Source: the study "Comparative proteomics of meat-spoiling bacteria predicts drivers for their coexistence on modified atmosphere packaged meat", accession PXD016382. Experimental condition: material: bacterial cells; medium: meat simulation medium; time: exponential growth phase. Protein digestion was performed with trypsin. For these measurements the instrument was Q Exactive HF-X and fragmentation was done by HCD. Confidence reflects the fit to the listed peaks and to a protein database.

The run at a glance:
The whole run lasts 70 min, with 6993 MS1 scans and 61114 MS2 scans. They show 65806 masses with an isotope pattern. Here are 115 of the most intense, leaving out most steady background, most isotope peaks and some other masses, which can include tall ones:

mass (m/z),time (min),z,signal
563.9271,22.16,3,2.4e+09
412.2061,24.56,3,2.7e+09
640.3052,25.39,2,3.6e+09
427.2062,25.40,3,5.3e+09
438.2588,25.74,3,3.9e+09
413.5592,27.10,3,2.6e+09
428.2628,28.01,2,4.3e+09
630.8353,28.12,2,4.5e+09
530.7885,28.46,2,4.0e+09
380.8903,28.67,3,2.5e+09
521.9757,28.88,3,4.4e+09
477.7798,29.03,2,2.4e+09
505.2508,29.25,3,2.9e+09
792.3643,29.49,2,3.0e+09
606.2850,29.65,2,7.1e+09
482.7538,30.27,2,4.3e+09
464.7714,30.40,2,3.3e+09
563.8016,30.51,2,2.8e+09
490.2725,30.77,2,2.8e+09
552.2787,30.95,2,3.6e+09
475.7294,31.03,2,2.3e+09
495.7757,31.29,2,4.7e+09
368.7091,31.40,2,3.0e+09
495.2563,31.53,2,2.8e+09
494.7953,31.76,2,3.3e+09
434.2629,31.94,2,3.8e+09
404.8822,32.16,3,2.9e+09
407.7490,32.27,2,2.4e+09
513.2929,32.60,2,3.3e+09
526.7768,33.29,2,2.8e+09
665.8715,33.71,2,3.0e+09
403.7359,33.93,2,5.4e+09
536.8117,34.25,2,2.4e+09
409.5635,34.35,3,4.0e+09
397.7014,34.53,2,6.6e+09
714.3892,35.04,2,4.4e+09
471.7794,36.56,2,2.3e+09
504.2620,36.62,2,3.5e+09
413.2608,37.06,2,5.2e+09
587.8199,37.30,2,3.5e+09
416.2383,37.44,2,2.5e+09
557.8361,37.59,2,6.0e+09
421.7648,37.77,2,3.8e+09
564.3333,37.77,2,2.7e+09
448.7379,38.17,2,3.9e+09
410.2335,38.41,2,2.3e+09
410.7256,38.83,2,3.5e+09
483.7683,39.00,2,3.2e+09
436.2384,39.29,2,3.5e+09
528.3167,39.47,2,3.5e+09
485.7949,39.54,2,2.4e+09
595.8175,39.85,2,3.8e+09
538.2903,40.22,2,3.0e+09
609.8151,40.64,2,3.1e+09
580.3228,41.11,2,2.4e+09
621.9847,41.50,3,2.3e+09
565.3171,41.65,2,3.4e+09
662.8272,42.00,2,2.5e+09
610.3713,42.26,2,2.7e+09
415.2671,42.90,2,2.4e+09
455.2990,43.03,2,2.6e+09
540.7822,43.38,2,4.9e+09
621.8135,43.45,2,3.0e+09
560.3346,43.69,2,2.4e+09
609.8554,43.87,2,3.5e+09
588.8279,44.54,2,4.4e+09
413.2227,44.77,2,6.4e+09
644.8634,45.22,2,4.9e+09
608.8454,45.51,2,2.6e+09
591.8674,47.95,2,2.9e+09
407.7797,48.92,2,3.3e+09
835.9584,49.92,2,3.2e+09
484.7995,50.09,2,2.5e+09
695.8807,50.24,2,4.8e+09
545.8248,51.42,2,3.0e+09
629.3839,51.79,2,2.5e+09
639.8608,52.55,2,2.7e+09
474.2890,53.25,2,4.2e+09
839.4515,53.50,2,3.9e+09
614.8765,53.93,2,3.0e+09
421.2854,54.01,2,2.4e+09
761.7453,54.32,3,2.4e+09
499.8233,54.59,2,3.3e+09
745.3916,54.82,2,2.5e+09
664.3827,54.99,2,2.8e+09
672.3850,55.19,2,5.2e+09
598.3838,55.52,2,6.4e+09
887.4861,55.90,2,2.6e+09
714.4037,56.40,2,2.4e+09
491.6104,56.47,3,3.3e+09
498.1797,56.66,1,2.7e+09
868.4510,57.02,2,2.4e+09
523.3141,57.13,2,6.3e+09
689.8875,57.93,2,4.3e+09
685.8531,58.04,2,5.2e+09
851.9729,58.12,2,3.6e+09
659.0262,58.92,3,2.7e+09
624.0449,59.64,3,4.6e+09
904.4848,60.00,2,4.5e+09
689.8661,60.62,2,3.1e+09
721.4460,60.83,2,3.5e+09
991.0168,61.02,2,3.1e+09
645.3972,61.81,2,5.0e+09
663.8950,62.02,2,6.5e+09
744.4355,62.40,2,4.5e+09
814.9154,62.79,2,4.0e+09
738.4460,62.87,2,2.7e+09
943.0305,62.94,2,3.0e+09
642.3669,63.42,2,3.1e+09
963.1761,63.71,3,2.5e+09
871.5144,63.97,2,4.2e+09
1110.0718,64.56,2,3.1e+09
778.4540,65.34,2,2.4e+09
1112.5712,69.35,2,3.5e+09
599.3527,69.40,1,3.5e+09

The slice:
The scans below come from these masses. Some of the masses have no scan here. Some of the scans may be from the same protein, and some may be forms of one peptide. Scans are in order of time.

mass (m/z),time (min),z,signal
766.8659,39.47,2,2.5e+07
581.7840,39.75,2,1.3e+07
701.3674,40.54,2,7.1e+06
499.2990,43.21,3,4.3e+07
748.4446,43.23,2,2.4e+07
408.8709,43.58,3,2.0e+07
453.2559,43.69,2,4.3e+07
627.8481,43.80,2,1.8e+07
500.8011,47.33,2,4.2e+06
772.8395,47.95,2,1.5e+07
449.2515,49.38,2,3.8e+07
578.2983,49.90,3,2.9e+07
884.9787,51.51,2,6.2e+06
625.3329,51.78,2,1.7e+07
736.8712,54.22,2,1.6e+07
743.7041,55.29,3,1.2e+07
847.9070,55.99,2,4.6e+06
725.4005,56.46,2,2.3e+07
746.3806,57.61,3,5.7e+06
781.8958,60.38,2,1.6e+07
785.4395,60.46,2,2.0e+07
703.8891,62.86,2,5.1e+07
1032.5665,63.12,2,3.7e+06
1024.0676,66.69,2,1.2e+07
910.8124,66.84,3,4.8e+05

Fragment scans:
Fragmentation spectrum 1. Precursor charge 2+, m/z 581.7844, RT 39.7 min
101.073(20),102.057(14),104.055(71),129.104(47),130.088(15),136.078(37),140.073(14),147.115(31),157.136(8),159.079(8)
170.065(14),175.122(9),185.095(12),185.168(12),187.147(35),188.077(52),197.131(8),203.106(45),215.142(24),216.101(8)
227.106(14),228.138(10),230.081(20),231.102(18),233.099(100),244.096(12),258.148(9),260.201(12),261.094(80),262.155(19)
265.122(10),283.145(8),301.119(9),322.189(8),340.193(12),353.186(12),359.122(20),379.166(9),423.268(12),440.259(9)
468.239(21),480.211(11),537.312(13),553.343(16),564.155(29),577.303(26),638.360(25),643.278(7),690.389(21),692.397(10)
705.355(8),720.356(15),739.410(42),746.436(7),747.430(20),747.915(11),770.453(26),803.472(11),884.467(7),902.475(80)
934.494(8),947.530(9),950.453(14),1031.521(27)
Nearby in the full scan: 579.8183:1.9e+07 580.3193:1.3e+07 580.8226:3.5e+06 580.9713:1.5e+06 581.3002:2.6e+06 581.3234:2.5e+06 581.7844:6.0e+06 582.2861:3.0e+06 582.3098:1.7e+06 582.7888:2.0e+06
Plausible peptides:
1. MEYTTNYLK (confidence 99%)
Source protein: bis(5'-nucleosyl)-tetraphosphatase (symmetrical) (CKN69_12215, A0A4R9CGK7)
What each peak is: 102.057 [imm E] | 104.055 [imm M] | 129.104 [y1-H2O] | 130.088 [y1-NH3] | 136.078 [imm Y] | 147.115 [y1] | 185.095 [internal-TT-H2O] | 203.106 [internal-TT] | 216.101 [internal-TN] | 233.099 [a2] | 260.201 [y2] | 261.094 [b2] | 265.122 [internal-YT] | 379.166 [internal-TNY] | 423.268 [y3] | 537.312 [y4] | 638.360 [y5] | 739.410 [y6] | 884.467 [y7-H2O] | 902.475 [y7] | 1031.521 [y8]
Likely also present: NDELITVDSR, charge 2, m/z 581.30; its peaks: 175.122 [y1] | 230.081 [b2] | 262.155 [y2] | 359.122 [b3] | 577.303 [y5] | 690.389 [y6] | 803.472 [y7]

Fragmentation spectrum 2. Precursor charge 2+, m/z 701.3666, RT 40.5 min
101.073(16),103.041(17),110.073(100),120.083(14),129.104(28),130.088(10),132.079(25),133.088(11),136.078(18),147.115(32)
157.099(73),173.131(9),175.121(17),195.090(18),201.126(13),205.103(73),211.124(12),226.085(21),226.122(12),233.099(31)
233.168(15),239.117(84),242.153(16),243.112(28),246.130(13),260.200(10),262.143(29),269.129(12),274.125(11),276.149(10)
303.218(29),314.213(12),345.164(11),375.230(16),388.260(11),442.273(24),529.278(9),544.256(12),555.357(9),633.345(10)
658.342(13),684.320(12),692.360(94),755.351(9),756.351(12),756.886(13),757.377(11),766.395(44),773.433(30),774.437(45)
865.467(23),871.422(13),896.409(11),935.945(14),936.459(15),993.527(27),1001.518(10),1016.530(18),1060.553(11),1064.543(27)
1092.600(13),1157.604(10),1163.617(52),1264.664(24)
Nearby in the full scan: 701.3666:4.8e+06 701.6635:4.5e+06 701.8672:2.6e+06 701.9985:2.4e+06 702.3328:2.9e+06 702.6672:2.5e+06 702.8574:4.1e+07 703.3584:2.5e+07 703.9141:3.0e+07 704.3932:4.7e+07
Plausible peptides:
1. HTVGASEMTLLDK (confidence 99%)
Source protein: bis(5'-nucleosyl)-tetraphosphatase (symmetrical) (CKN69_12215, A0A4R9CGK7)
What each peak is: 110.073 [imm H] | 129.104 [y1-H2O] | 130.088 [y1-NH3] | 147.115 [y1] | 211.124 [a2] | 239.117 [b2] | 262.143 [y2] | 375.230 [y3] | 692.360 [prec-H2O++] | 896.409 [b9-H2O] | 1064.543 [y10] | 1163.617 [y11] | 1264.664 [y12]
Likely also present: TMENDGYEAVQVGYQDKR, charge 3, m/z 701.66; its peaks: 175.121 [y1] | 233.099 [b2] | 303.218 [y2] | 766.395 [y6] | 865.467 [y7] | 993.527 [y8] | 1092.600 [y9]

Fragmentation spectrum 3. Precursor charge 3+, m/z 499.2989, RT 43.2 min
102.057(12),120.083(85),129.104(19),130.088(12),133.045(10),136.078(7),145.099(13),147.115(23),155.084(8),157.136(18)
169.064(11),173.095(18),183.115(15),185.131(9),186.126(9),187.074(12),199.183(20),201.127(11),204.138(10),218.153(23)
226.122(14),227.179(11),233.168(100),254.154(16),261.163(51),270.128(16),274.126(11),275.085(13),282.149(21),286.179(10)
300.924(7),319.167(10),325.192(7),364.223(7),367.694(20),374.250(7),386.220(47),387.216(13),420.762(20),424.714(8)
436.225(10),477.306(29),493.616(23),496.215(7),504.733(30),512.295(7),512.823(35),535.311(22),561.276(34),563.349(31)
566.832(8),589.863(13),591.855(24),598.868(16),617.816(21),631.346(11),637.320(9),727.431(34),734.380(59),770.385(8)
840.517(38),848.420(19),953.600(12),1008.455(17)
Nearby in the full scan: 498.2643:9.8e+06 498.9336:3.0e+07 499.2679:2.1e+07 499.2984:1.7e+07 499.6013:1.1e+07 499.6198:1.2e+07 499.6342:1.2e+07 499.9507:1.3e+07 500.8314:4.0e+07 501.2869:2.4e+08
Plausible peptides:
1. EGLATAIIGRPNVGK (confidence 99%)
Source protein: tRNA modification GTPase MnmE (mnmE, A0A5F0MXY8)
What each peak is: 102.057 [a1] | 129.104 [y1-H2O] | 130.088 [y1-NH3] | 147.115 [y1] | 169.064 [b2-H2O] | 186.126 [y2-H2O] | 187.074 [b2] | 204.138 [y2] | 282.149 [b3-H2O] | 286.179 [y3-NH3] | 364.223 [y7++] | 420.762 [y8++] | 477.306 [y9++] | 512.823 [y10++] | 563.349 [y11++] | 589.863 [y12-H2O++] | 598.868 [y12++] | 727.431 [y7] | 840.517 [y8] | 953.600 [y9]
Likely also present: LFILC[+57.0215]NPHNPGGR, charge 3, m/z 498.93; its peaks: 261.163 [b2] | 374.250 [b3] | 386.220 [y4] | 734.380 [y7] | 848.420 [y8] | 1008.455 [y9]

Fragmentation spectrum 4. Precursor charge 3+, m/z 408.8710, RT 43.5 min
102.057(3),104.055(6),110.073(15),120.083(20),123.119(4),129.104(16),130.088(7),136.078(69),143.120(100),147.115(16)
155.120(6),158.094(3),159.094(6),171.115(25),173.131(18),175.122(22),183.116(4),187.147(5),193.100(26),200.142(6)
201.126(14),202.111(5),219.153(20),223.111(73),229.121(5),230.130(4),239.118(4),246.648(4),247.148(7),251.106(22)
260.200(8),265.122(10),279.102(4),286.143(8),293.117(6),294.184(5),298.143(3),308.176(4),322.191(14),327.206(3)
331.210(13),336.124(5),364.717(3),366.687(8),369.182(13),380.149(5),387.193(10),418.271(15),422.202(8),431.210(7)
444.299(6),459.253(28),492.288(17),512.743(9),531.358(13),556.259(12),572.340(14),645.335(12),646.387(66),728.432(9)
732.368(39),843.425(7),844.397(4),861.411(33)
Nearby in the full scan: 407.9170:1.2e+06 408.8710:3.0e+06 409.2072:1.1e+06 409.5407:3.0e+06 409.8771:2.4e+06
Plausible peptides:
1. ISYESWHFR (confidence 99%)
Source protein: D-alanyl-D-alanine carboxypeptidase (CKN69_01565, A0A7Z8D0B9)
What each peak is: 102.057 [imm E] | 110.073 [imm H] | 120.083 [imm F] | 136.078 [imm Y] | 158.094 [y1-NH3] | 159.094 [imm W] | 173.131 [a2] | 175.122 [y1] | 183.116 [b2-H2O] | 201.126 [b2] | 230.130 [y3++] | 322.191 [y2] | 366.687 [y5++] | 380.149 [internal-SYE] | 422.202 [y6-H2O++] | 431.210 [y6++] | 459.253 [y3] | 512.743 [y7++] | 556.259 [y8++] | 645.335 [y4] | 732.368 [y5] | 861.411 [y6]

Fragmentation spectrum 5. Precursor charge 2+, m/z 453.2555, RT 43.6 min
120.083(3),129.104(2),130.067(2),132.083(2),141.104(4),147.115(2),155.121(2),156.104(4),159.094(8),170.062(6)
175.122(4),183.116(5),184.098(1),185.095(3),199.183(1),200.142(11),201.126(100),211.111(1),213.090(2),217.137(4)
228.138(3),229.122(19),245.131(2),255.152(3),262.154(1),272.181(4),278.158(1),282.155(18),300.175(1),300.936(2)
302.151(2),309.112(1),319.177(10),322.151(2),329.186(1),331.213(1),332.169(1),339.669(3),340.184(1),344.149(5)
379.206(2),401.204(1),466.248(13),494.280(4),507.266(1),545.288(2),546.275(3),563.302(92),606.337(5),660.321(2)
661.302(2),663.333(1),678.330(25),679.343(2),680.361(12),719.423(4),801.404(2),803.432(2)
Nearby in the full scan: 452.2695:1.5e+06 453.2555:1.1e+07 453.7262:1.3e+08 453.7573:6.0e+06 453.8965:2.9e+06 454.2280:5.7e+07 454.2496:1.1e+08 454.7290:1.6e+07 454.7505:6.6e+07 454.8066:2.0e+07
Plausible peptides:
1. WLVQTMK (confidence 90%)
Source protein: D-alanyl-D-alanine carboxypeptidase (CKN69_01565, A0A7Z8D0B9)
What each peak is: 129.104 [y1-H2O] | 147.115 [y1] | 159.094 [imm W] | 245.131 [y4-H2O++] | 272.181 [a2] | 278.158 [y2] | 300.175 [b2] | 379.206 [y3] | 507.266 [y4] | 606.337 [y5] | 719.423 [y6]

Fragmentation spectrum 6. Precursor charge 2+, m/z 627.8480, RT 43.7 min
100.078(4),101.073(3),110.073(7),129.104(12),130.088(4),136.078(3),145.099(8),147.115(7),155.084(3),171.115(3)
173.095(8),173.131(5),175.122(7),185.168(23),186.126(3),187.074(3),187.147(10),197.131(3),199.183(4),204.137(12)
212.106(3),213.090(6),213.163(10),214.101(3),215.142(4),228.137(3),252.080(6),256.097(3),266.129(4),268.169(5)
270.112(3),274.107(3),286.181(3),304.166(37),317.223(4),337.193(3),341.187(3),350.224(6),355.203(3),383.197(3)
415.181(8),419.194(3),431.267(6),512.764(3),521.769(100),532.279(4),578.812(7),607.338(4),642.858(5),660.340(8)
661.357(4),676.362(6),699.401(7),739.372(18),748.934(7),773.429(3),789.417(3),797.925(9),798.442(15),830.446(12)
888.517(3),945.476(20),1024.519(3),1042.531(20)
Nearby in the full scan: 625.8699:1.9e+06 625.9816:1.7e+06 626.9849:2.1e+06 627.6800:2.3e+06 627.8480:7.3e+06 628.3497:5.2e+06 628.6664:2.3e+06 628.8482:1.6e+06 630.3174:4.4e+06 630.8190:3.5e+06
Plausible peptides:
1. VLPN[+0.9840]GLQIDER (confidence 99%)
Source protein: D-alanyl-D-alanine carboxypeptidase (CKN69_01565, A0A7Z8D0B9)
What each peak is: 101.073 [imm Q] | 171.115 [internal-GL] | 175.122 [y1] | 185.168 [a2] | 213.090 [internal-PN[+0.9840]] | 213.163 [b2] | 270.112 [internal-PN[+0.9840]G] | 304.166 [y2] | 383.197 [internal-LPN[+0.9840]G] | 419.194 [y3] | 512.764 [y9-H2O++] | 521.769 [y9++] | 532.279 [y4] | 660.340 [y5] | 773.429 [y6] | 830.446 [y7] | 945.476 [y8] | 1024.519 [y9-H2O] | 1042.531 [y9]

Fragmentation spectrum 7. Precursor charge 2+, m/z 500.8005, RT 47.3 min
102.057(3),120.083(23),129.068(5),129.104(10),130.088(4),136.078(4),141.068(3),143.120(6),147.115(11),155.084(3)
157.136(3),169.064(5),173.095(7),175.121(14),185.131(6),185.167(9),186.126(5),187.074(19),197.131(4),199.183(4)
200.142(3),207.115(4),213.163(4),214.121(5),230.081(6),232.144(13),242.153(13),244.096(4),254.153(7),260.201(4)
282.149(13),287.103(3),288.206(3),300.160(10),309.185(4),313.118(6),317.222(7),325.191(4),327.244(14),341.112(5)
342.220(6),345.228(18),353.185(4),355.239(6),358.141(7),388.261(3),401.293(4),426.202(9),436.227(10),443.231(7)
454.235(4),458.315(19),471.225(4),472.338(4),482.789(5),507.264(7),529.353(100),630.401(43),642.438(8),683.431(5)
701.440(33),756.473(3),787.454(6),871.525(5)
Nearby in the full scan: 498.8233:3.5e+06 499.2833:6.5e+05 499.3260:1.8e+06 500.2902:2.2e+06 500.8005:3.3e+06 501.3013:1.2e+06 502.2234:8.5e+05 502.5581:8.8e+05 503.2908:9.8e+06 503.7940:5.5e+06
Compared with scan 3, the neutral mass is about 495.29 Da lighter. Recurring here: scan 3's b2. Moved by the same mass: that scan's y7 to 232.144 (y2 here), y8 to 345.228 (y3 here), y9 to 458.315 (y4 here).
Plausible peptides:
1. EGLATAIIGR (confidence 99%)
Source protein: tRNA modification GTPase MnmE (mnmE, A0A5F0MXY8)
What each peak is: 102.057 [a1] | 155.084 [internal-AT-H2O] | 157.136 [internal-LA-CO] | 169.064 [b2-H2O] | 173.095 [internal-AT] | 175.121 [y1] | 185.131 [internal-LA] | 187.074 [b2] | 232.144 [y2] | 242.153 [internal-GLA] | 282.149 [b3-H2O] | 300.160 [b3] | 342.220 [y7-H2O++] | 345.228 [y3] | 353.185 [b4-H2O] | 355.239 [internal-AIIG] | 454.235 [b5-H2O] | 458.315 [y4] | 529.353 [y5] | 630.401 [y6] | 683.431 [y7-H2O] | 701.440 [y7]

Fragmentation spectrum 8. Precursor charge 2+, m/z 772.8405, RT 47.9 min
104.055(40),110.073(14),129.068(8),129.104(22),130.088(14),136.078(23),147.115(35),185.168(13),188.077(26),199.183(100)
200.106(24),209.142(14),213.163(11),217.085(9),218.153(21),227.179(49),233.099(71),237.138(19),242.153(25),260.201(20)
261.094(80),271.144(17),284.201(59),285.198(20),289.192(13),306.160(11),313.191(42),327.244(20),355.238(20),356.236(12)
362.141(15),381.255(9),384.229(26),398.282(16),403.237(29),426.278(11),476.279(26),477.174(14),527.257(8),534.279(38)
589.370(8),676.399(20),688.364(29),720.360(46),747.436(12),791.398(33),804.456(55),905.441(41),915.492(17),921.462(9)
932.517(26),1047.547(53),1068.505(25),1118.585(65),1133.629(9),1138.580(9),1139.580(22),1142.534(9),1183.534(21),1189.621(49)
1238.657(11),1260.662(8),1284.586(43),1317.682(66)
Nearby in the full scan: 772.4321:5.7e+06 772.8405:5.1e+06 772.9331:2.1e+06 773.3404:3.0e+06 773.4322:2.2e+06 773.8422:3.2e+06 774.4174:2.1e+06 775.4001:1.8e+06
Plausible peptides:
1. METDYNAWMNAAK (confidence 99%)
Source protein: D-alanyl-D-alanine carboxypeptidase (CKN69_01565, A0A7Z8D0B9)
What each peak is: 104.055 [imm M] | 129.104 [y1-H2O] | 130.088 [y1-NH3] | 136.078 [imm Y] | 147.115 [y1] | 218.153 [y2] | 233.099 [a2] | 261.094 [b2] | 289.192 [y3] | 362.141 [b3] | 403.237 [y4] | 477.174 [b4] | 534.279 [y5] | 720.360 [y6] | 791.398 [y7] | 905.441 [y8] | 1068.505 [y9] | 1183.534 [y10] | 1284.586 [y11]
Likely also present: ILGAAADQGASLSEIK, charge 2, m/z 772.43; its peaks: 227.179 [b2] | 260.201 [y2] | 284.201 [b3] | 355.238 [b4] | 426.278 [b5] | 476.279 [y4] | 676.399 [y6] | 747.436 [y7] | 804.456 [y8] | 932.517 [y9] | 1047.547 [y10] | 1118.585 [y11] | 1189.621 [y12] | 1260.662 [y13] | 1317.682 [y14]

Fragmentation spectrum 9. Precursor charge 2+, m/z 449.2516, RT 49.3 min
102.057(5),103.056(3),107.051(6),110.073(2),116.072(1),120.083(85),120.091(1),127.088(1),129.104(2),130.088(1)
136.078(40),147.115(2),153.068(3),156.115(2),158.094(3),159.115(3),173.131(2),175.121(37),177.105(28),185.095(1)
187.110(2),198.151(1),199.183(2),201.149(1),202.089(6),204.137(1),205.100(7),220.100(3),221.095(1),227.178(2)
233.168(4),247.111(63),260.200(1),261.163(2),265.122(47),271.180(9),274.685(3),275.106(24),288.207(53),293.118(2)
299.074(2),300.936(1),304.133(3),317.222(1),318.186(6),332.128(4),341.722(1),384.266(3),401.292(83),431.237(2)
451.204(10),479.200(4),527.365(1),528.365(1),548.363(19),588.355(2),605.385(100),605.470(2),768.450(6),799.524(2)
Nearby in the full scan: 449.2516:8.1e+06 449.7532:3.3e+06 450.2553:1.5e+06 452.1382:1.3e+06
Plausible peptides:
1. EYGFILR (confidence 99%)
Source protein: D-alanyl-D-alanine carboxypeptidase (CKN69_01565, A0A7Z8D0B9)
What each peak is: 102.057 [a1] | 120.083 [imm F] | 136.078 [imm Y] | 158.094 [y1-NH3] | 175.121 [y1] | 177.105 [internal-GF-CO] | 199.183 [internal-IL-CO] | 205.100 [internal-GF] | 221.095 [internal-YG] | 227.178 [internal-IL] | 233.168 [internal-FI-CO] | 261.163 [internal-FI] | 265.122 [a2] | 271.180 [y2-NH3] | 274.685 [y4++] | 275.106 [b2-H2O] | 288.207 [y2] | 293.118 [b2] | 318.186 [internal-GFI] | 332.128 [b3-H2O] | 384.266 [y3-NH3] | 401.292 [y3] | 479.200 [b4-H2O] | 548.363 [y4] | 588.355 [y5-NH3] | 605.385 [y5] | 768.450 [y6]

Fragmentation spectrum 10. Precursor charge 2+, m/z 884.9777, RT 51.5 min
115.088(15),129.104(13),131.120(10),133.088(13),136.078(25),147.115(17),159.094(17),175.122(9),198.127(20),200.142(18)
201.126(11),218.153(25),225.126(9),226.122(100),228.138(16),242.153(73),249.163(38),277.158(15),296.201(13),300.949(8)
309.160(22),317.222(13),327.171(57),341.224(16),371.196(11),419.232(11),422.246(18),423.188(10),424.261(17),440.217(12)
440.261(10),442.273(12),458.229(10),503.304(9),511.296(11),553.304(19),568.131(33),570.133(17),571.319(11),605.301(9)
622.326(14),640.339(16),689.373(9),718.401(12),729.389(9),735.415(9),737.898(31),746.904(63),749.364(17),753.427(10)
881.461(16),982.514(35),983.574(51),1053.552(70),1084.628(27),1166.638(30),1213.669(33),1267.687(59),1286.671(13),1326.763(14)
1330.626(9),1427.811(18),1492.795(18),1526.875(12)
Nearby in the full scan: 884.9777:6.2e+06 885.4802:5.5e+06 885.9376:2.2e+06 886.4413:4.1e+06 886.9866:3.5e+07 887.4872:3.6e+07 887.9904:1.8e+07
Plausible peptides:
1. IYPQTIATYNTWVAK (confidence 99%)
Source protein: bis(5'-nucleosyl)-tetraphosphatase (symmetrical) (CKN69_12215, A0A4R9CGK7)
What each peak is: 129.104 [y1-H2O] | 136.078 [imm Y] | 147.115 [y1] | 159.094 [imm W] | 200.142 [y2-H2O] | 201.126 [y2-NH3] | 218.153 [y2] | 249.163 [a2] | 277.158 [b2] | 309.160 [internal-PQT-H2O] | 317.222 [y3] | 327.171 [internal-PQT] | 503.304 [y4] | 511.296 [internal-PQTIA] | 689.373 [y12-H2O++] | 718.401 [y6] | 737.898 [y13-H2O++] | 746.904 [y13++] | 881.461 [y7] | 982.514 [y8] | 1053.552 [y9] | 1166.638 [y10] | 1267.687 [y11] | 1492.795 [y13]
Likely also present: IQVTIETPQQTLLQR, charge 2, m/z 884.51; its peaks: 175.122 [y1] | 242.153 [b2] | 341.224 [b3] | 442.273 [b4] | 983.574 [y8] | 1084.628 [y9] | 1213.669 [y10] | 1326.763 [y11] | 1427.811 [y12] | 1526.875 [y13]

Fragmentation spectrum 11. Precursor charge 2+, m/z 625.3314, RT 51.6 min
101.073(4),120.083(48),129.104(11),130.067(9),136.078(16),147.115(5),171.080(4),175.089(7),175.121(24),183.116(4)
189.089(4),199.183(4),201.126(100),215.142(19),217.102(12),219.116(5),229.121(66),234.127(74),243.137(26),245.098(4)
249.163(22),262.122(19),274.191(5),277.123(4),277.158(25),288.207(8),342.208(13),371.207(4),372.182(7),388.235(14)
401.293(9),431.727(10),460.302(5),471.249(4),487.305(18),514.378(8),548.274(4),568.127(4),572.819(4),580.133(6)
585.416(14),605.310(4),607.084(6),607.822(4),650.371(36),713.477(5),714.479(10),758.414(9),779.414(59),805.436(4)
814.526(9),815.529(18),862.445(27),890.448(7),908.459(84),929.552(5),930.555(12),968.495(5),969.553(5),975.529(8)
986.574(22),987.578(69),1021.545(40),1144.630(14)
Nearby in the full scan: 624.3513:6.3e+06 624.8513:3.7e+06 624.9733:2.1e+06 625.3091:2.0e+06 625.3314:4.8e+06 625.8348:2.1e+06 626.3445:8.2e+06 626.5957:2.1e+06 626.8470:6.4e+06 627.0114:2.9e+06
Plausible peptides:
1. DIIEEYVNVR (confidence 99%)
Source protein: tRNA modification GTPase MnmE (mnmE, A0A5F0MXY8)
What each peak is: 136.078 [imm Y] | 175.121 [y1] | 201.126 [a2] | 215.142 [internal-IE-CO] | 229.121 [b2] | 243.137 [internal-IE] | 274.191 [y2] | 342.208 [b3] | 371.207 [y3-NH3] | 372.182 [internal-IEE] | 388.235 [y3] | 471.249 [b4] | 487.305 [y4] | 650.371 [y5] | 779.414 [y6] | 890.448 [y7-H2O] | 908.459 [y7] | 1021.545 [y8]

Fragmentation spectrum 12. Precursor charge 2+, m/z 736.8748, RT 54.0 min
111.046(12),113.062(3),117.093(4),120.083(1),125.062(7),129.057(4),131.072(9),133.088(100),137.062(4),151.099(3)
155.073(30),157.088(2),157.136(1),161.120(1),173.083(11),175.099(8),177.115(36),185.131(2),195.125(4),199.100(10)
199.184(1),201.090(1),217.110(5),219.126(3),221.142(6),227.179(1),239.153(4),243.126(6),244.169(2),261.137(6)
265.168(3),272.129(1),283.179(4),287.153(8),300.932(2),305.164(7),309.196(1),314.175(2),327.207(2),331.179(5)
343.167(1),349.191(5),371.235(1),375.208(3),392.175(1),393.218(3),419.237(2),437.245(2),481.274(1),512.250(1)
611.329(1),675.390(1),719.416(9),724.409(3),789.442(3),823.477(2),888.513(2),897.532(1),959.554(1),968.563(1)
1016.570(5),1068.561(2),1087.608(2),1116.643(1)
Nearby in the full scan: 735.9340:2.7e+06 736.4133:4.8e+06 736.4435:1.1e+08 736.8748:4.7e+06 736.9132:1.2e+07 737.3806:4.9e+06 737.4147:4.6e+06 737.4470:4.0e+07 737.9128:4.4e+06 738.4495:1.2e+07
Plausible peptides:
1. EAGFNMVLVSSYR (confidence 90%)
Source protein: D-alanyl-D-alanine carboxypeptidase (CKN69_01565, A0A7Z8D0B9)
What each peak is: 120.083 [imm F] | 201.090 [b2] | 512.250 [y4] | 611.329 [y5] | 724.409 [y6] | 823.477 [y7] | 1068.561 [y9]
Likely also present: IAEAAGAVAVMALER, charge 2, m/z 736.41; its peaks: 185.131 [b2] | 314.175 [b3] | 789.442 [y7] | 888.513 [y8] | 1016.570 [y10] | 1087.608 [y11]

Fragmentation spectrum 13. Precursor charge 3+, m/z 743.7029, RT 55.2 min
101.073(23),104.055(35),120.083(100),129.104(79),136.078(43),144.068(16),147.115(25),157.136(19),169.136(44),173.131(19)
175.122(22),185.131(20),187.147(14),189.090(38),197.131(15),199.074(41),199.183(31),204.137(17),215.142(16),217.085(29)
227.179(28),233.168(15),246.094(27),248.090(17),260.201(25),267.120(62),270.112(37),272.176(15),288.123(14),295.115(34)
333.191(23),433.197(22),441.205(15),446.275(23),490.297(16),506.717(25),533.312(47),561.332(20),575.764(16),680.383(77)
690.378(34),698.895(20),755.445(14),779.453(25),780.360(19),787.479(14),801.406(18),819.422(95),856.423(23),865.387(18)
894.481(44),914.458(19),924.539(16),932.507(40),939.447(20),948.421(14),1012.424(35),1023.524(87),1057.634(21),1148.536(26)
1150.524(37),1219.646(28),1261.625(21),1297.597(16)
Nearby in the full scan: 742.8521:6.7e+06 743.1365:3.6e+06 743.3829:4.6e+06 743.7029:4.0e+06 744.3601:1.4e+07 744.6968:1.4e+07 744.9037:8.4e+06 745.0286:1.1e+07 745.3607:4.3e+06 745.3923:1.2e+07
Plausible peptides:
1. MYLKEDPTGDFIEEATELK (confidence 99%)
Source protein: Tetratricopeptide repeat protein (MX635_08200, A0AAW8RDW8)
What each peak is: 104.055 [imm M] | 120.083 [imm F] | 129.104 [y1-H2O] | 136.078 [imm Y] | 147.115 [y1] | 260.201 [y2] | 267.120 [a2] | 295.115 [b2] | 490.297 [y4] | 561.332 [y5] | 575.764 [b10++] | 690.378 [y6] | 801.406 [y7-H2O] | 819.422 [y7] | 932.507 [y8] | 1150.524 [b10] | 1297.597 [b11]

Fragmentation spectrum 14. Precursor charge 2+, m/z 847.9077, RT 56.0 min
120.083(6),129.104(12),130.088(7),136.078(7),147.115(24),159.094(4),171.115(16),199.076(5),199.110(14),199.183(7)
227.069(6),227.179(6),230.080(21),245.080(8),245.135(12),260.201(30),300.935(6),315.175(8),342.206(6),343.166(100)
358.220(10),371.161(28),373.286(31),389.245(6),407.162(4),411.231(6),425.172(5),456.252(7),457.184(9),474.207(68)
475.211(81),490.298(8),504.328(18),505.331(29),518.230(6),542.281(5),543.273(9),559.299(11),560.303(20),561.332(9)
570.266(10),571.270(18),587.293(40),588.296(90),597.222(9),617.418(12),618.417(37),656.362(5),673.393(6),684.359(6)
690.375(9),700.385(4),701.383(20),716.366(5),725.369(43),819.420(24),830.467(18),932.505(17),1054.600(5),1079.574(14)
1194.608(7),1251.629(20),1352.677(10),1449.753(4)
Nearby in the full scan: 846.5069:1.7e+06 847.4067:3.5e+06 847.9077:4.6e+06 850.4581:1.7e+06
Plausible peptides:
1. EDPTGDFIEEATELK as its M+1 isotope (confidence 99%)
Source protein: Tetratricopeptide repeat protein (MX635_08200, A0AAW8RDW8)
What each peak is: 120.083 [imm F] | 129.104 [y1-H2O] | 130.088 [y1-NH3] | 147.115 [y1] | 227.069 [b2-H2O] | 245.080 [b2] | 260.201 [y2] | 371.161 [internal-DPTG] | 389.245 [y3] | 425.172 [b4-H2O] | 490.298 [y4] | 518.230 [internal-PTGDF] | 561.332 [y5] | 597.222 [b6-H2O] | 690.375 [y6] | 716.366 [y13-H2O++] | 725.369 [y13++] | 819.420 [y7] | 932.505 [y8] | 1079.574 [y9] | 1194.608 [y10] | 1251.629 [y11] | 1352.677 [y12]

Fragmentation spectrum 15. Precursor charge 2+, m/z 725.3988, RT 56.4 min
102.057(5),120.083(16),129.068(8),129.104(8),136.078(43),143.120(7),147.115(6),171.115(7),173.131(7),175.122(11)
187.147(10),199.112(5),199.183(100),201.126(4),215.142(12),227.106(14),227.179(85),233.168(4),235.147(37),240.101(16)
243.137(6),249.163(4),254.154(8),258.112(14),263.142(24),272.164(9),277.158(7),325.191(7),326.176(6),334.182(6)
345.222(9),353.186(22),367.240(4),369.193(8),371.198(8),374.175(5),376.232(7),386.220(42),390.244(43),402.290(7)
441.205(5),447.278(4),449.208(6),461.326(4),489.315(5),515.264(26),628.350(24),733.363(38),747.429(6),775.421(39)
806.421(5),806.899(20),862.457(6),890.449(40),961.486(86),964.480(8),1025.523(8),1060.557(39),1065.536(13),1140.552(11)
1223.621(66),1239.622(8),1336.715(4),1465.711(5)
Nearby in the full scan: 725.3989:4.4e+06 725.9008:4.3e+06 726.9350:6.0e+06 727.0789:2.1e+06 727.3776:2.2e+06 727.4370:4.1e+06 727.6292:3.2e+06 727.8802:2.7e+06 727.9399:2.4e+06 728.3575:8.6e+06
Plausible peptides:
1. IIYVADFIEPNR (confidence 99%)
Source protein: bis(5'-nucleosyl)-tetraphosphatase (symmetrical) (CKN69_12215, A0A4R9CGK7)
What each peak is: 102.057 [imm E] | 120.083 [imm F] | 136.078 [imm Y] | 143.120 [internal-VA-CO] | 171.115 [internal-VA] | 175.122 [y1] | 199.112 [internal-EP-CO] | 199.183 [a2] | 215.142 [internal-IE-CO] | 227.106 [internal-EP] | 227.179 [b2] | 235.147 [internal-YV-CO] | 243.137 [internal-IE] | 249.163 [internal-IY-CO] | 263.142 [internal-YV] | 277.158 [internal-IY] | 334.182 [internal-YVA] | 369.193 [y3-NH3] | 376.232 [internal-IYV] | 386.220 [y3] | 390.244 [b3] | 449.208 [internal-YVAD] | 489.315 [b4] | 515.264 [y4] | 628.350 [y5] | 775.421 [y6] | 890.449 [y7] | 961.486 [y8] | 1060.557 [y9] | 1223.621 [y10] | 1336.715 [y11]

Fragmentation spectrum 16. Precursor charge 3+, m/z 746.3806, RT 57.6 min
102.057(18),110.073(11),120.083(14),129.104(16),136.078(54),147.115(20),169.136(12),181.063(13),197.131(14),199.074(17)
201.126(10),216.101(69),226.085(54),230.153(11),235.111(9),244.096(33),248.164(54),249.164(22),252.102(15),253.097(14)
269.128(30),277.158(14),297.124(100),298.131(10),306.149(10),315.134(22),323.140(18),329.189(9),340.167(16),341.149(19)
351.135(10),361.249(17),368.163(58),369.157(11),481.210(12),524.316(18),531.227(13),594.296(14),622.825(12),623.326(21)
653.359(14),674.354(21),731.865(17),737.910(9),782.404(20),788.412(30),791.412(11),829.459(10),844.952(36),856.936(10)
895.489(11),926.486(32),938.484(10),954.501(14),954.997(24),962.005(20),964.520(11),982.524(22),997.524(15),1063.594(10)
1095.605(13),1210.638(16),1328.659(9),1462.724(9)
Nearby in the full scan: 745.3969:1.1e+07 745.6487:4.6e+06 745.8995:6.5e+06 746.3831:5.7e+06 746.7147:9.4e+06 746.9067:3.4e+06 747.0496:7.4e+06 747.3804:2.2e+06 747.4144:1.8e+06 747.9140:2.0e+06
Plausible peptides:
1. ENAAYIIDHDLSLEEYITK (confidence 99%)
Source protein: D-alanyl-D-alanine carboxypeptidase (CKN69_01565, A0A7Z8D0B9)
What each peak is: 102.057 [a1] | 110.073 [imm H] | 129.104 [y1-H2O] | 136.078 [imm Y] | 147.115 [y1] | 201.126 [internal-LS] | 216.101 [a2] | 226.085 [b2-H2O] | 230.153 [y2-H2O] | 235.111 [internal-AY] | 244.096 [b2] | 248.164 [y2] | 249.164 [internal-YI-CO] | 253.097 [internal-DH] | 277.158 [internal-YI] | 297.124 [b3-H2O] | 306.149 [internal-AAY] | 315.134 [b3] | 361.249 [y3] | 368.163 [b4-H2O] | 481.210 [internal-IDHD] | 524.316 [y4] | 531.227 [b5-H2O] | 653.359 [y5] | 674.354 [y11++] | 731.865 [y12++] | 782.404 [y6] | 788.412 [y13++] | 844.952 [y14++] | 895.489 [y7] | 926.486 [y15++] | 962.005 [y16++] | 964.520 [y8-H2O] | 982.524 [y8] | 997.524 [y17++] | 1095.605 [y9] | 1210.638 [y10] | 1462.724 [y12]

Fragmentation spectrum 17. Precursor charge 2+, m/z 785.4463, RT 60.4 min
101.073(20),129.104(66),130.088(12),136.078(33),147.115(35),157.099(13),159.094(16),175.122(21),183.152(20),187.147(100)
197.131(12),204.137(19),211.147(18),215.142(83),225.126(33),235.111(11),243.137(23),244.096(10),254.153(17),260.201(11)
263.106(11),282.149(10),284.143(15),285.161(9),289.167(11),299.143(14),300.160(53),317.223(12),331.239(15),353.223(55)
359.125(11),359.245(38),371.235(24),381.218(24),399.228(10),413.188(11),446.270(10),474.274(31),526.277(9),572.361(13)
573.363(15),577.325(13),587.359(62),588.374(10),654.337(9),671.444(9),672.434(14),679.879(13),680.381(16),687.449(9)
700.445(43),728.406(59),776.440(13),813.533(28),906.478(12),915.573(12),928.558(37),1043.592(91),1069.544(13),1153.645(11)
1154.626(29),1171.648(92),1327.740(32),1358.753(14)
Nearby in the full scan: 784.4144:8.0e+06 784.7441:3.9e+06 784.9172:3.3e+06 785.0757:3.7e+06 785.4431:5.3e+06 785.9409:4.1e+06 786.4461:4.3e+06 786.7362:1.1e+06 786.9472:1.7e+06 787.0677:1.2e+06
Plausible peptides:
1. ELGVQDDLILDAIR (confidence 90%)
Source protein: bis(5'-nucleosyl)-tetraphosphatase (symmetrical) (CKN69_12215, A0A4R9CGK7)
What each peak is: 101.073 [imm Q] | 129.104 [internal-GV-CO] | 157.099 [internal-GV] | 175.122 [y1] | 215.142 [a2] | 225.126 [b2-H2O] | 243.137 [b2] | 244.096 [internal-QD] | 282.149 [b3-H2O] | 285.161 [internal-GVQ] | 300.160 [b3] | 359.125 [internal-QDD] | 359.245 [y3] | 371.235 [a4] | 381.218 [b4-H2O] | 399.228 [b4] | 474.274 [y4] | 577.325 [y10-H2O++] | 587.359 [y5] | 700.445 [y6] | 776.440 [prec-H2O++] | 813.533 [y7] | 928.558 [y8] | 1043.592 [y9] | 1153.645 [y10-H2O] | 1154.626 [y10-NH3] | 1171.648 [y10] | 1327.740 [y12]

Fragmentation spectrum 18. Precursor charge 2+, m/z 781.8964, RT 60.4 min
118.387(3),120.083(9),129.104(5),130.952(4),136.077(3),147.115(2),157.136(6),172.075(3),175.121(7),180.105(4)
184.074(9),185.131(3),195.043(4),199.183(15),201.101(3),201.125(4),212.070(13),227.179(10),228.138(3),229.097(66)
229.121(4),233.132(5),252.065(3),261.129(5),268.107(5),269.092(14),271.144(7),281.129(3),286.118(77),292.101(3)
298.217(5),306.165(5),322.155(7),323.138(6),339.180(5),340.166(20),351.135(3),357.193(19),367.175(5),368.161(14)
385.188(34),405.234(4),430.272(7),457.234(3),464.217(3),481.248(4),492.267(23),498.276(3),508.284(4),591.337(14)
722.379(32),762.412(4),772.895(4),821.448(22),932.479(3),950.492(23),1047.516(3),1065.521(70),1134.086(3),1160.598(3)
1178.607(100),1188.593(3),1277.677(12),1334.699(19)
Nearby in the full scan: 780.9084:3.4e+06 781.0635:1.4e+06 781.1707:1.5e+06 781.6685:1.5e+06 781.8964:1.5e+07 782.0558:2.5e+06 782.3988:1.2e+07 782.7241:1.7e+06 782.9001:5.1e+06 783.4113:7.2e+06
Plausible peptides:
1. NNGVIDEVMVSVMR (confidence 99%)
Source protein: tRNA modification GTPase MnmE (mnmE, A0A5F0MXY8)
What each peak is: 172.075 [internal-NG] | 175.121 [y1] | 201.101 [a2] | 201.125 [internal-ID-CO] | 212.070 [b2-NH3] | 229.097 [b2] | 229.121 [internal-ID] | 268.107 [b3-H2O] | 269.092 [b3-NH3] | 271.144 [internal-NGV] | 286.118 [b3] | 306.165 [y2] | 357.193 [a4] | 367.175 [b4-H2O] | 368.161 [b4-NH3] | 385.188 [b4] | 405.234 [y3] | 457.234 [internal-VIDE] | 481.248 [b5-NH3] | 492.267 [y4] | 498.276 [b5] | 591.337 [y5] | 722.379 [y6] | 772.895 [prec-H2O++] | 821.448 [y7] | 932.479 [y8-H2O] | 950.492 [y8] | 1047.516 [y9-H2O] | 1065.521 [y9] | 1160.598 [y10-H2O] | 1178.607 [y10] | 1277.677 [y11] | 1334.699 [y12]

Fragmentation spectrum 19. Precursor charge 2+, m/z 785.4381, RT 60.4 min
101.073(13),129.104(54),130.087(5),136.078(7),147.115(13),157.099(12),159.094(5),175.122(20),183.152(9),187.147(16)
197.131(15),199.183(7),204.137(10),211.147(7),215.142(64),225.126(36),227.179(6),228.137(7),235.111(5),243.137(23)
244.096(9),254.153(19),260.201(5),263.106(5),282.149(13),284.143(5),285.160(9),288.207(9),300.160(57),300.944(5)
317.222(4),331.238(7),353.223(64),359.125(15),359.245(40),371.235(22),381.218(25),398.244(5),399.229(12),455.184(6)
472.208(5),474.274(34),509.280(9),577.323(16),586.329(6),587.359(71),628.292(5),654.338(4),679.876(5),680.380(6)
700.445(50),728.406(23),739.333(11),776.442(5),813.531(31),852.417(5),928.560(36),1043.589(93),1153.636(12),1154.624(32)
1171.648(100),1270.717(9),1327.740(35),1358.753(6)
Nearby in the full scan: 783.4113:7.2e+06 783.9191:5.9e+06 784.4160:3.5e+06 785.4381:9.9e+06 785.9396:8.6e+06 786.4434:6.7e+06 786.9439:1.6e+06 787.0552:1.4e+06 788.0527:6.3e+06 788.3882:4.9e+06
The same precursor as scan 17 and at about the same time. Recurring here: scan 17's y4, y5, y6, y7, y8, y9, y10 and y12.
Plausible peptides:
1. ELGVQDDLILDAIR (confidence 99%)
Source protein: bis(5'-nucleosyl)-tetraphosphatase (symmetrical) (CKN69_12215, A0A4R9CGK7)
What each peak is: 101.073 [imm Q] | 129.104 [internal-GV-CO] | 157.099 [internal-GV] | 175.122 [y1] | 199.183 [internal-LI-CO] | 215.142 [a2] | 225.126 [b2-H2O] | 227.179 [internal-LI] | 228.137 [internal-VQ] | 243.137 [b2] | 244.096 [internal-QD] | 282.149 [b3-H2O] | 285.160 [internal-GVQ] | 288.207 [y2] | 300.160 [b3] | 359.125 [internal-QDD] | 359.245 [y3] | 371.235 [a4] | 381.218 [b4-H2O] | 398.244 [internal-LGVQ] | 399.229 [b4] | 472.208 [internal-QDDL] | 474.274 [y4] | 509.280 [b5-H2O] | 577.323 [y10-H2O++] | 586.329 [y10++] | 587.359 [y5] | 700.445 [y6] | 739.333 [b7-H2O] | 813.531 [y7] | 852.417 [b8-H2O] | 928.560 [y8] | 1043.589 [y9] | 1153.636 [y10-H2O] | 1154.624 [y10-NH3] | 1171.648 [y10] | 1270.717 [y11] | 1327.740 [y12]

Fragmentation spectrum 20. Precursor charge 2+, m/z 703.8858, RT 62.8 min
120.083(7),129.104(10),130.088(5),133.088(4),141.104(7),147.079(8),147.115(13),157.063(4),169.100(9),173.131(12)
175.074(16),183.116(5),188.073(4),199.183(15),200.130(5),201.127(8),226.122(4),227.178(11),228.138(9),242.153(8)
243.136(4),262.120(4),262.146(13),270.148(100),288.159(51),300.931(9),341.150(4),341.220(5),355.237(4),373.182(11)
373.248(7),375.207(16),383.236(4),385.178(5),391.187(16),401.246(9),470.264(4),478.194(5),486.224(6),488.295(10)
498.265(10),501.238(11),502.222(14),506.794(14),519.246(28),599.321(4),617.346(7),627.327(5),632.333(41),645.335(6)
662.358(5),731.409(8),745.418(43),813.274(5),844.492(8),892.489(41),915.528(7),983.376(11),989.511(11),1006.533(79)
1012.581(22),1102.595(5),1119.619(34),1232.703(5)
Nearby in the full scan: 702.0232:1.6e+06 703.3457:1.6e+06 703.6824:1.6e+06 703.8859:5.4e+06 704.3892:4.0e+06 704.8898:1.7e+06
Plausible peptides:
1. SSLLNFLLQEDK (confidence 90%)
Source protein: tRNA modification GTPase MnmE (mnmE, A0A5F0MXY8)
What each peak is: 120.083 [imm F] | 129.104 [y1-H2O] | 130.088 [y1-NH3] | 147.079 [a2] | 147.115 [y1] | 157.063 [b2-H2O] | 173.131 [internal-SL-CO] | 175.074 [b2] | 183.116 [internal-SL-H2O] | 199.183 [internal-LL-CO] | 201.127 [internal-SL] | 227.178 [internal-LL] | 228.138 [internal-LN] | 242.153 [internal-LQ] | 262.120 [internal-NF] | 262.146 [y2] | 270.148 [b3-H2O] | 288.159 [b3] | 341.220 [internal-LLN] | 355.237 [internal-LLQ] | 373.248 [a4] | 375.207 [internal-LNF] | 383.236 [b4-H2O] | 391.187 [y3] | 401.246 [b4] | 486.224 [internal-LQED] | 488.295 [internal-LLNF] | 498.265 [b5-NH3] | 501.238 [y4-H2O] | 502.222 [y4-NH3] | 519.246 [y4] | 632.333 [y5] | 645.335 [b6-NH3] | 662.358 [b6] | 745.418 [y6] | 892.489 [y7] | 989.511 [y8-NH3] | 1006.533 [y8] | 1102.595 [y9-NH3] | 1119.619 [y9] | 1232.703 [y10]

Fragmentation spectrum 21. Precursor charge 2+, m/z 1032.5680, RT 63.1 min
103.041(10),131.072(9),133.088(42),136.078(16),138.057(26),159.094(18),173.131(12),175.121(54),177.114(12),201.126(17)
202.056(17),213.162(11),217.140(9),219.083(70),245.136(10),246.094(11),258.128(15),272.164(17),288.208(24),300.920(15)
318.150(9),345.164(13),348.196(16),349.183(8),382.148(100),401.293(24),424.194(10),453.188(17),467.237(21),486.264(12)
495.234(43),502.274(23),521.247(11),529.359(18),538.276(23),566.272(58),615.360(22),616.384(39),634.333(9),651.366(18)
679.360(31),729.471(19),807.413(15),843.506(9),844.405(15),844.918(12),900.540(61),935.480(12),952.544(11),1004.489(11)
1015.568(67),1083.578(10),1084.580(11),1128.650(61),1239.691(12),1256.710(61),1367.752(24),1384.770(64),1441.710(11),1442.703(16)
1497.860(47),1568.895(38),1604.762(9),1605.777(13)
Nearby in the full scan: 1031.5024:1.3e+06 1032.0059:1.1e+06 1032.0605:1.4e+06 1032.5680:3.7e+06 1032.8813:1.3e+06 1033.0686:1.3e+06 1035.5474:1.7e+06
Plausible peptides:
1. AM[+15.9949]YLALQQLDGNLSQLIR as its M+1 isotope (confidence 99%)
Source protein: tRNA modification GTPase MnmE (mnmE, A0A5F0MXY8)
What each peak is: 136.078 [imm Y] | 173.131 [internal-LS-CO] | 175.121 [y1] | 201.126 [internal-LS] | 219.083 [b2] | 288.208 [y2] | 318.150 [b3-CH4SO] | 348.196 [internal-YLA] | 382.148 [b3] | 401.293 [y3] | 424.194 [internal-M[+15.9949]YL] | 467.237 [a4] | 495.234 [b4] | 502.274 [b5-CH4SO] | 538.276 [a5] | 566.272 [b5] | 615.360 [b6-CH4SO] | 616.384 [y5] | 651.366 [a6] | 679.360 [b6] | 729.471 [y6] | 807.413 [b7] | 900.540 [y8] | 935.480 [b8] | 1015.568 [y9] | 1128.650 [y10] | 1239.691 [y11-NH3] | 1256.710 [y11] | 1367.752 [y12-NH3] | 1384.770 [y12] | 1497.860 [y13] | 1568.895 [y14]

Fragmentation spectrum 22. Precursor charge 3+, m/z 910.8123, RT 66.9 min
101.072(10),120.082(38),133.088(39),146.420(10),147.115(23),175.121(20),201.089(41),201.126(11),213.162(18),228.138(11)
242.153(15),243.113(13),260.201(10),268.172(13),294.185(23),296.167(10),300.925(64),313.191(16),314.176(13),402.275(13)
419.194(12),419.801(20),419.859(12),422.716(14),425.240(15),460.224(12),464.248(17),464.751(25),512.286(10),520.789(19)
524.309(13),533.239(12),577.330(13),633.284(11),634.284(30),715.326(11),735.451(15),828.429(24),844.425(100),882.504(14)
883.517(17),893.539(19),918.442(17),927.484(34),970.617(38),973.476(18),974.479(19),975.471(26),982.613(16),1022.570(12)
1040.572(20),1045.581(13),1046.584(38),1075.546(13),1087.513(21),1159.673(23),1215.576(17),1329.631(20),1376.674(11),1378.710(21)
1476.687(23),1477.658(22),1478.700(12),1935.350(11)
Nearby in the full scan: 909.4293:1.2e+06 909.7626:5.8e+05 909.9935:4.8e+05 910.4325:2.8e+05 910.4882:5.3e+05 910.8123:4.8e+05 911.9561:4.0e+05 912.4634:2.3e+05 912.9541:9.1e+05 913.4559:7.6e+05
Plausible peptides:
1. QALSEADLVLLVFNQNEPLTNEDR as its M+2 isotope (confidence 99%)
Source protein: tRNA modification GTPase MnmE (mnmE, A0A5F0MXY8)
What each peak is: 101.072 [a1] | 120.082 [imm F] | 175.121 [y1] | 296.167 [b3-NH3] | 313.191 [b3] | 419.194 [y3] | 422.716 [y7++] | 533.239 [y4] | 634.284 [y5] | 715.326 [b7] | 828.429 [b8] | 844.425 [y7] | 927.484 [b9] | 973.476 [y8] | 974.479 [y8 iso1] | 1022.570 [b10-H2O] | 1040.572 [b10] | 1087.513 [y9] | 1215.576 [y10] | 1329.631 [y11] | 1476.687 [y12]

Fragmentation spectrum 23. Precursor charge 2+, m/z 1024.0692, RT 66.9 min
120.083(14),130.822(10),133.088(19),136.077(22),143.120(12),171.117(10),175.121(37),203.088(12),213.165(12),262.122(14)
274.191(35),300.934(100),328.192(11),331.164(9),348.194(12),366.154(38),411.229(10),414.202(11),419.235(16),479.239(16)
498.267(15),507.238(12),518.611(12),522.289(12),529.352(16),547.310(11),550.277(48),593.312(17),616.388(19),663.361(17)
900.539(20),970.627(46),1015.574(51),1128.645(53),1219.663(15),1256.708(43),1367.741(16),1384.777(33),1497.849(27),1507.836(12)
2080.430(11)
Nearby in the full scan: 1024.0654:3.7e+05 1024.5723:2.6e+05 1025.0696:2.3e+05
Plausible peptides:
1. AMYLALQQLDGNLSQLIR (confidence 99%)
Source protein: tRNA modification GTPase MnmE (mnmE, A0A5F0MXY8)
What each peak is: 136.077 [imm Y] | 175.121 [y1] | 203.088 [b2] | 348.194 [internal-YLA] | 366.154 [b3] | 414.202 [internal-QLDG] | 479.239 [b4] | 529.352 [y4] | 550.277 [b5] | 616.388 [y5] | 663.361 [b6] | 900.539 [y8] | 1015.574 [y9] | 1128.645 [y10] | 1256.708 [y11] | 1367.741 [y12-NH3] | 1384.777 [y12] | 1497.849 [y13]

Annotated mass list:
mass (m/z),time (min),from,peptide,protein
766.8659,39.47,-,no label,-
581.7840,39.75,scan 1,MEYTTNYLK,bis(5'-nucleosyl)-tetraphosphatase (symmetrical) (A0A4R9CGK7)
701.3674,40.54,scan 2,HTVGASEMTLLDK,bis(5'-nucleosyl)-tetraphosphatase (symmetrical) (A0A4R9CGK7)
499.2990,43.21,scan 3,EGLATAIIGRPNVGK,mnmE
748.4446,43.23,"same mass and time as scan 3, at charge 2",EGLATAIIGRPNVGK,mnmE
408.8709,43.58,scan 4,ISYESWHFR,D-alanyl-D-alanine carboxypeptidase (A0A7Z8D0B9)
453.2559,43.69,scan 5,WLVQTMK,D-alanyl-D-alanine carboxypeptidase (A0A7Z8D0B9)
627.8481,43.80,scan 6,VLPN[+0.9840]GLQIDER,D-alanyl-D-alanine carboxypeptidase (A0A7Z8D0B9)
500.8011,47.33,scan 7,EGLATAIIGR,mnmE
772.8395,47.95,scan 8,METDYNAWMNAAK,D-alanyl-D-alanine carboxypeptidase (A0A7Z8D0B9)
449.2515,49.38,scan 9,EYGFILR,D-alanyl-D-alanine carboxypeptidase (A0A7Z8D0B9)
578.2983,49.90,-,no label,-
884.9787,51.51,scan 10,IYPQTIATYNTWVAK,bis(5'-nucleosyl)-tetraphosphatase (symmetrical) (A0A4R9CGK7)
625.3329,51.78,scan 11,DIIEEYVNVR,mnmE
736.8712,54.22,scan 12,EAGFNMVLVSSYR,D-alanyl-D-alanine carboxypeptidase (A0A7Z8D0B9)
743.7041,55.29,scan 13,MYLKEDPTGDFIEEATELK,Tetratricopeptide repeat protein (A0AAW8RDW8)
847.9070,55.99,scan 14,EDPTGDFIEEATELK as its M+1 isotope,Tetratricopeptide repeat protein (A0AAW8RDW8)
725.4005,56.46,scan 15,IIYVADFIEPNR,bis(5'-nucleosyl)-tetraphosphatase (symmetrical) (A0A4R9CGK7)
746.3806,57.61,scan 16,ENAAYIIDHDLSLEEYITK,D-alanyl-D-alanine carboxypeptidase (A0A7Z8D0B9)
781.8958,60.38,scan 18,NNGVIDEVMVSVMR,mnmE
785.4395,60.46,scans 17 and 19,ELGVQDDLILDAIR,bis(5'-nucleosyl)-tetraphosphatase (symmetrical) (A0A4R9CGK7)
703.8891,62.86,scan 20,SSLLNFLLQEDK,mnmE
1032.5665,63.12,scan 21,AM[+15.9949]YLALQQLDGNLSQLIR as its M+1 isotope,mnmE
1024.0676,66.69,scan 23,AMYLALQQLDGNLSQLIR,mnmE
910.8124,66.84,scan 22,QALSEADLVLLVFNQNEPLTNEDR as its M+2 isotope,mnmE

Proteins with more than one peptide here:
- Scans 1, 2, 10, 15, 17 and 19: 5 peptides of bis(5'-nucleosyl)-tetraphosphatase (symmetrical) (CKN69_12215, A0A4R9CGK7). These scans cover residues 1-9, 103-116, 118-142 and 180-194 of its 195 residues.
- Scans 3, 7, 11, 18, 20, 21, 22 and 23: 7 peptides of tRNA modification GTPase MnmE (mnmE, A0A5F0MXY8). These scans cover residues 66-79, 150-167, 226-252, 264-273 and 302-325 of its 465 residues.
- Scans 4, 5, 6, 8, 9, 12 and 16: 7 peptides of D-alanyl-D-alanine carboxypeptidase (CKN69_01565, A0A7Z8D0B9). These scans cover residues 80-116, 190-203, 214-222 and 227-245 of its 251 residues.
- Scans 13 and 14: 2 peptides of Tetratricopeptide repeat protein (MX635_08200, A0AAW8RDW8). These scans cover residues 115-133 of its 143 residues.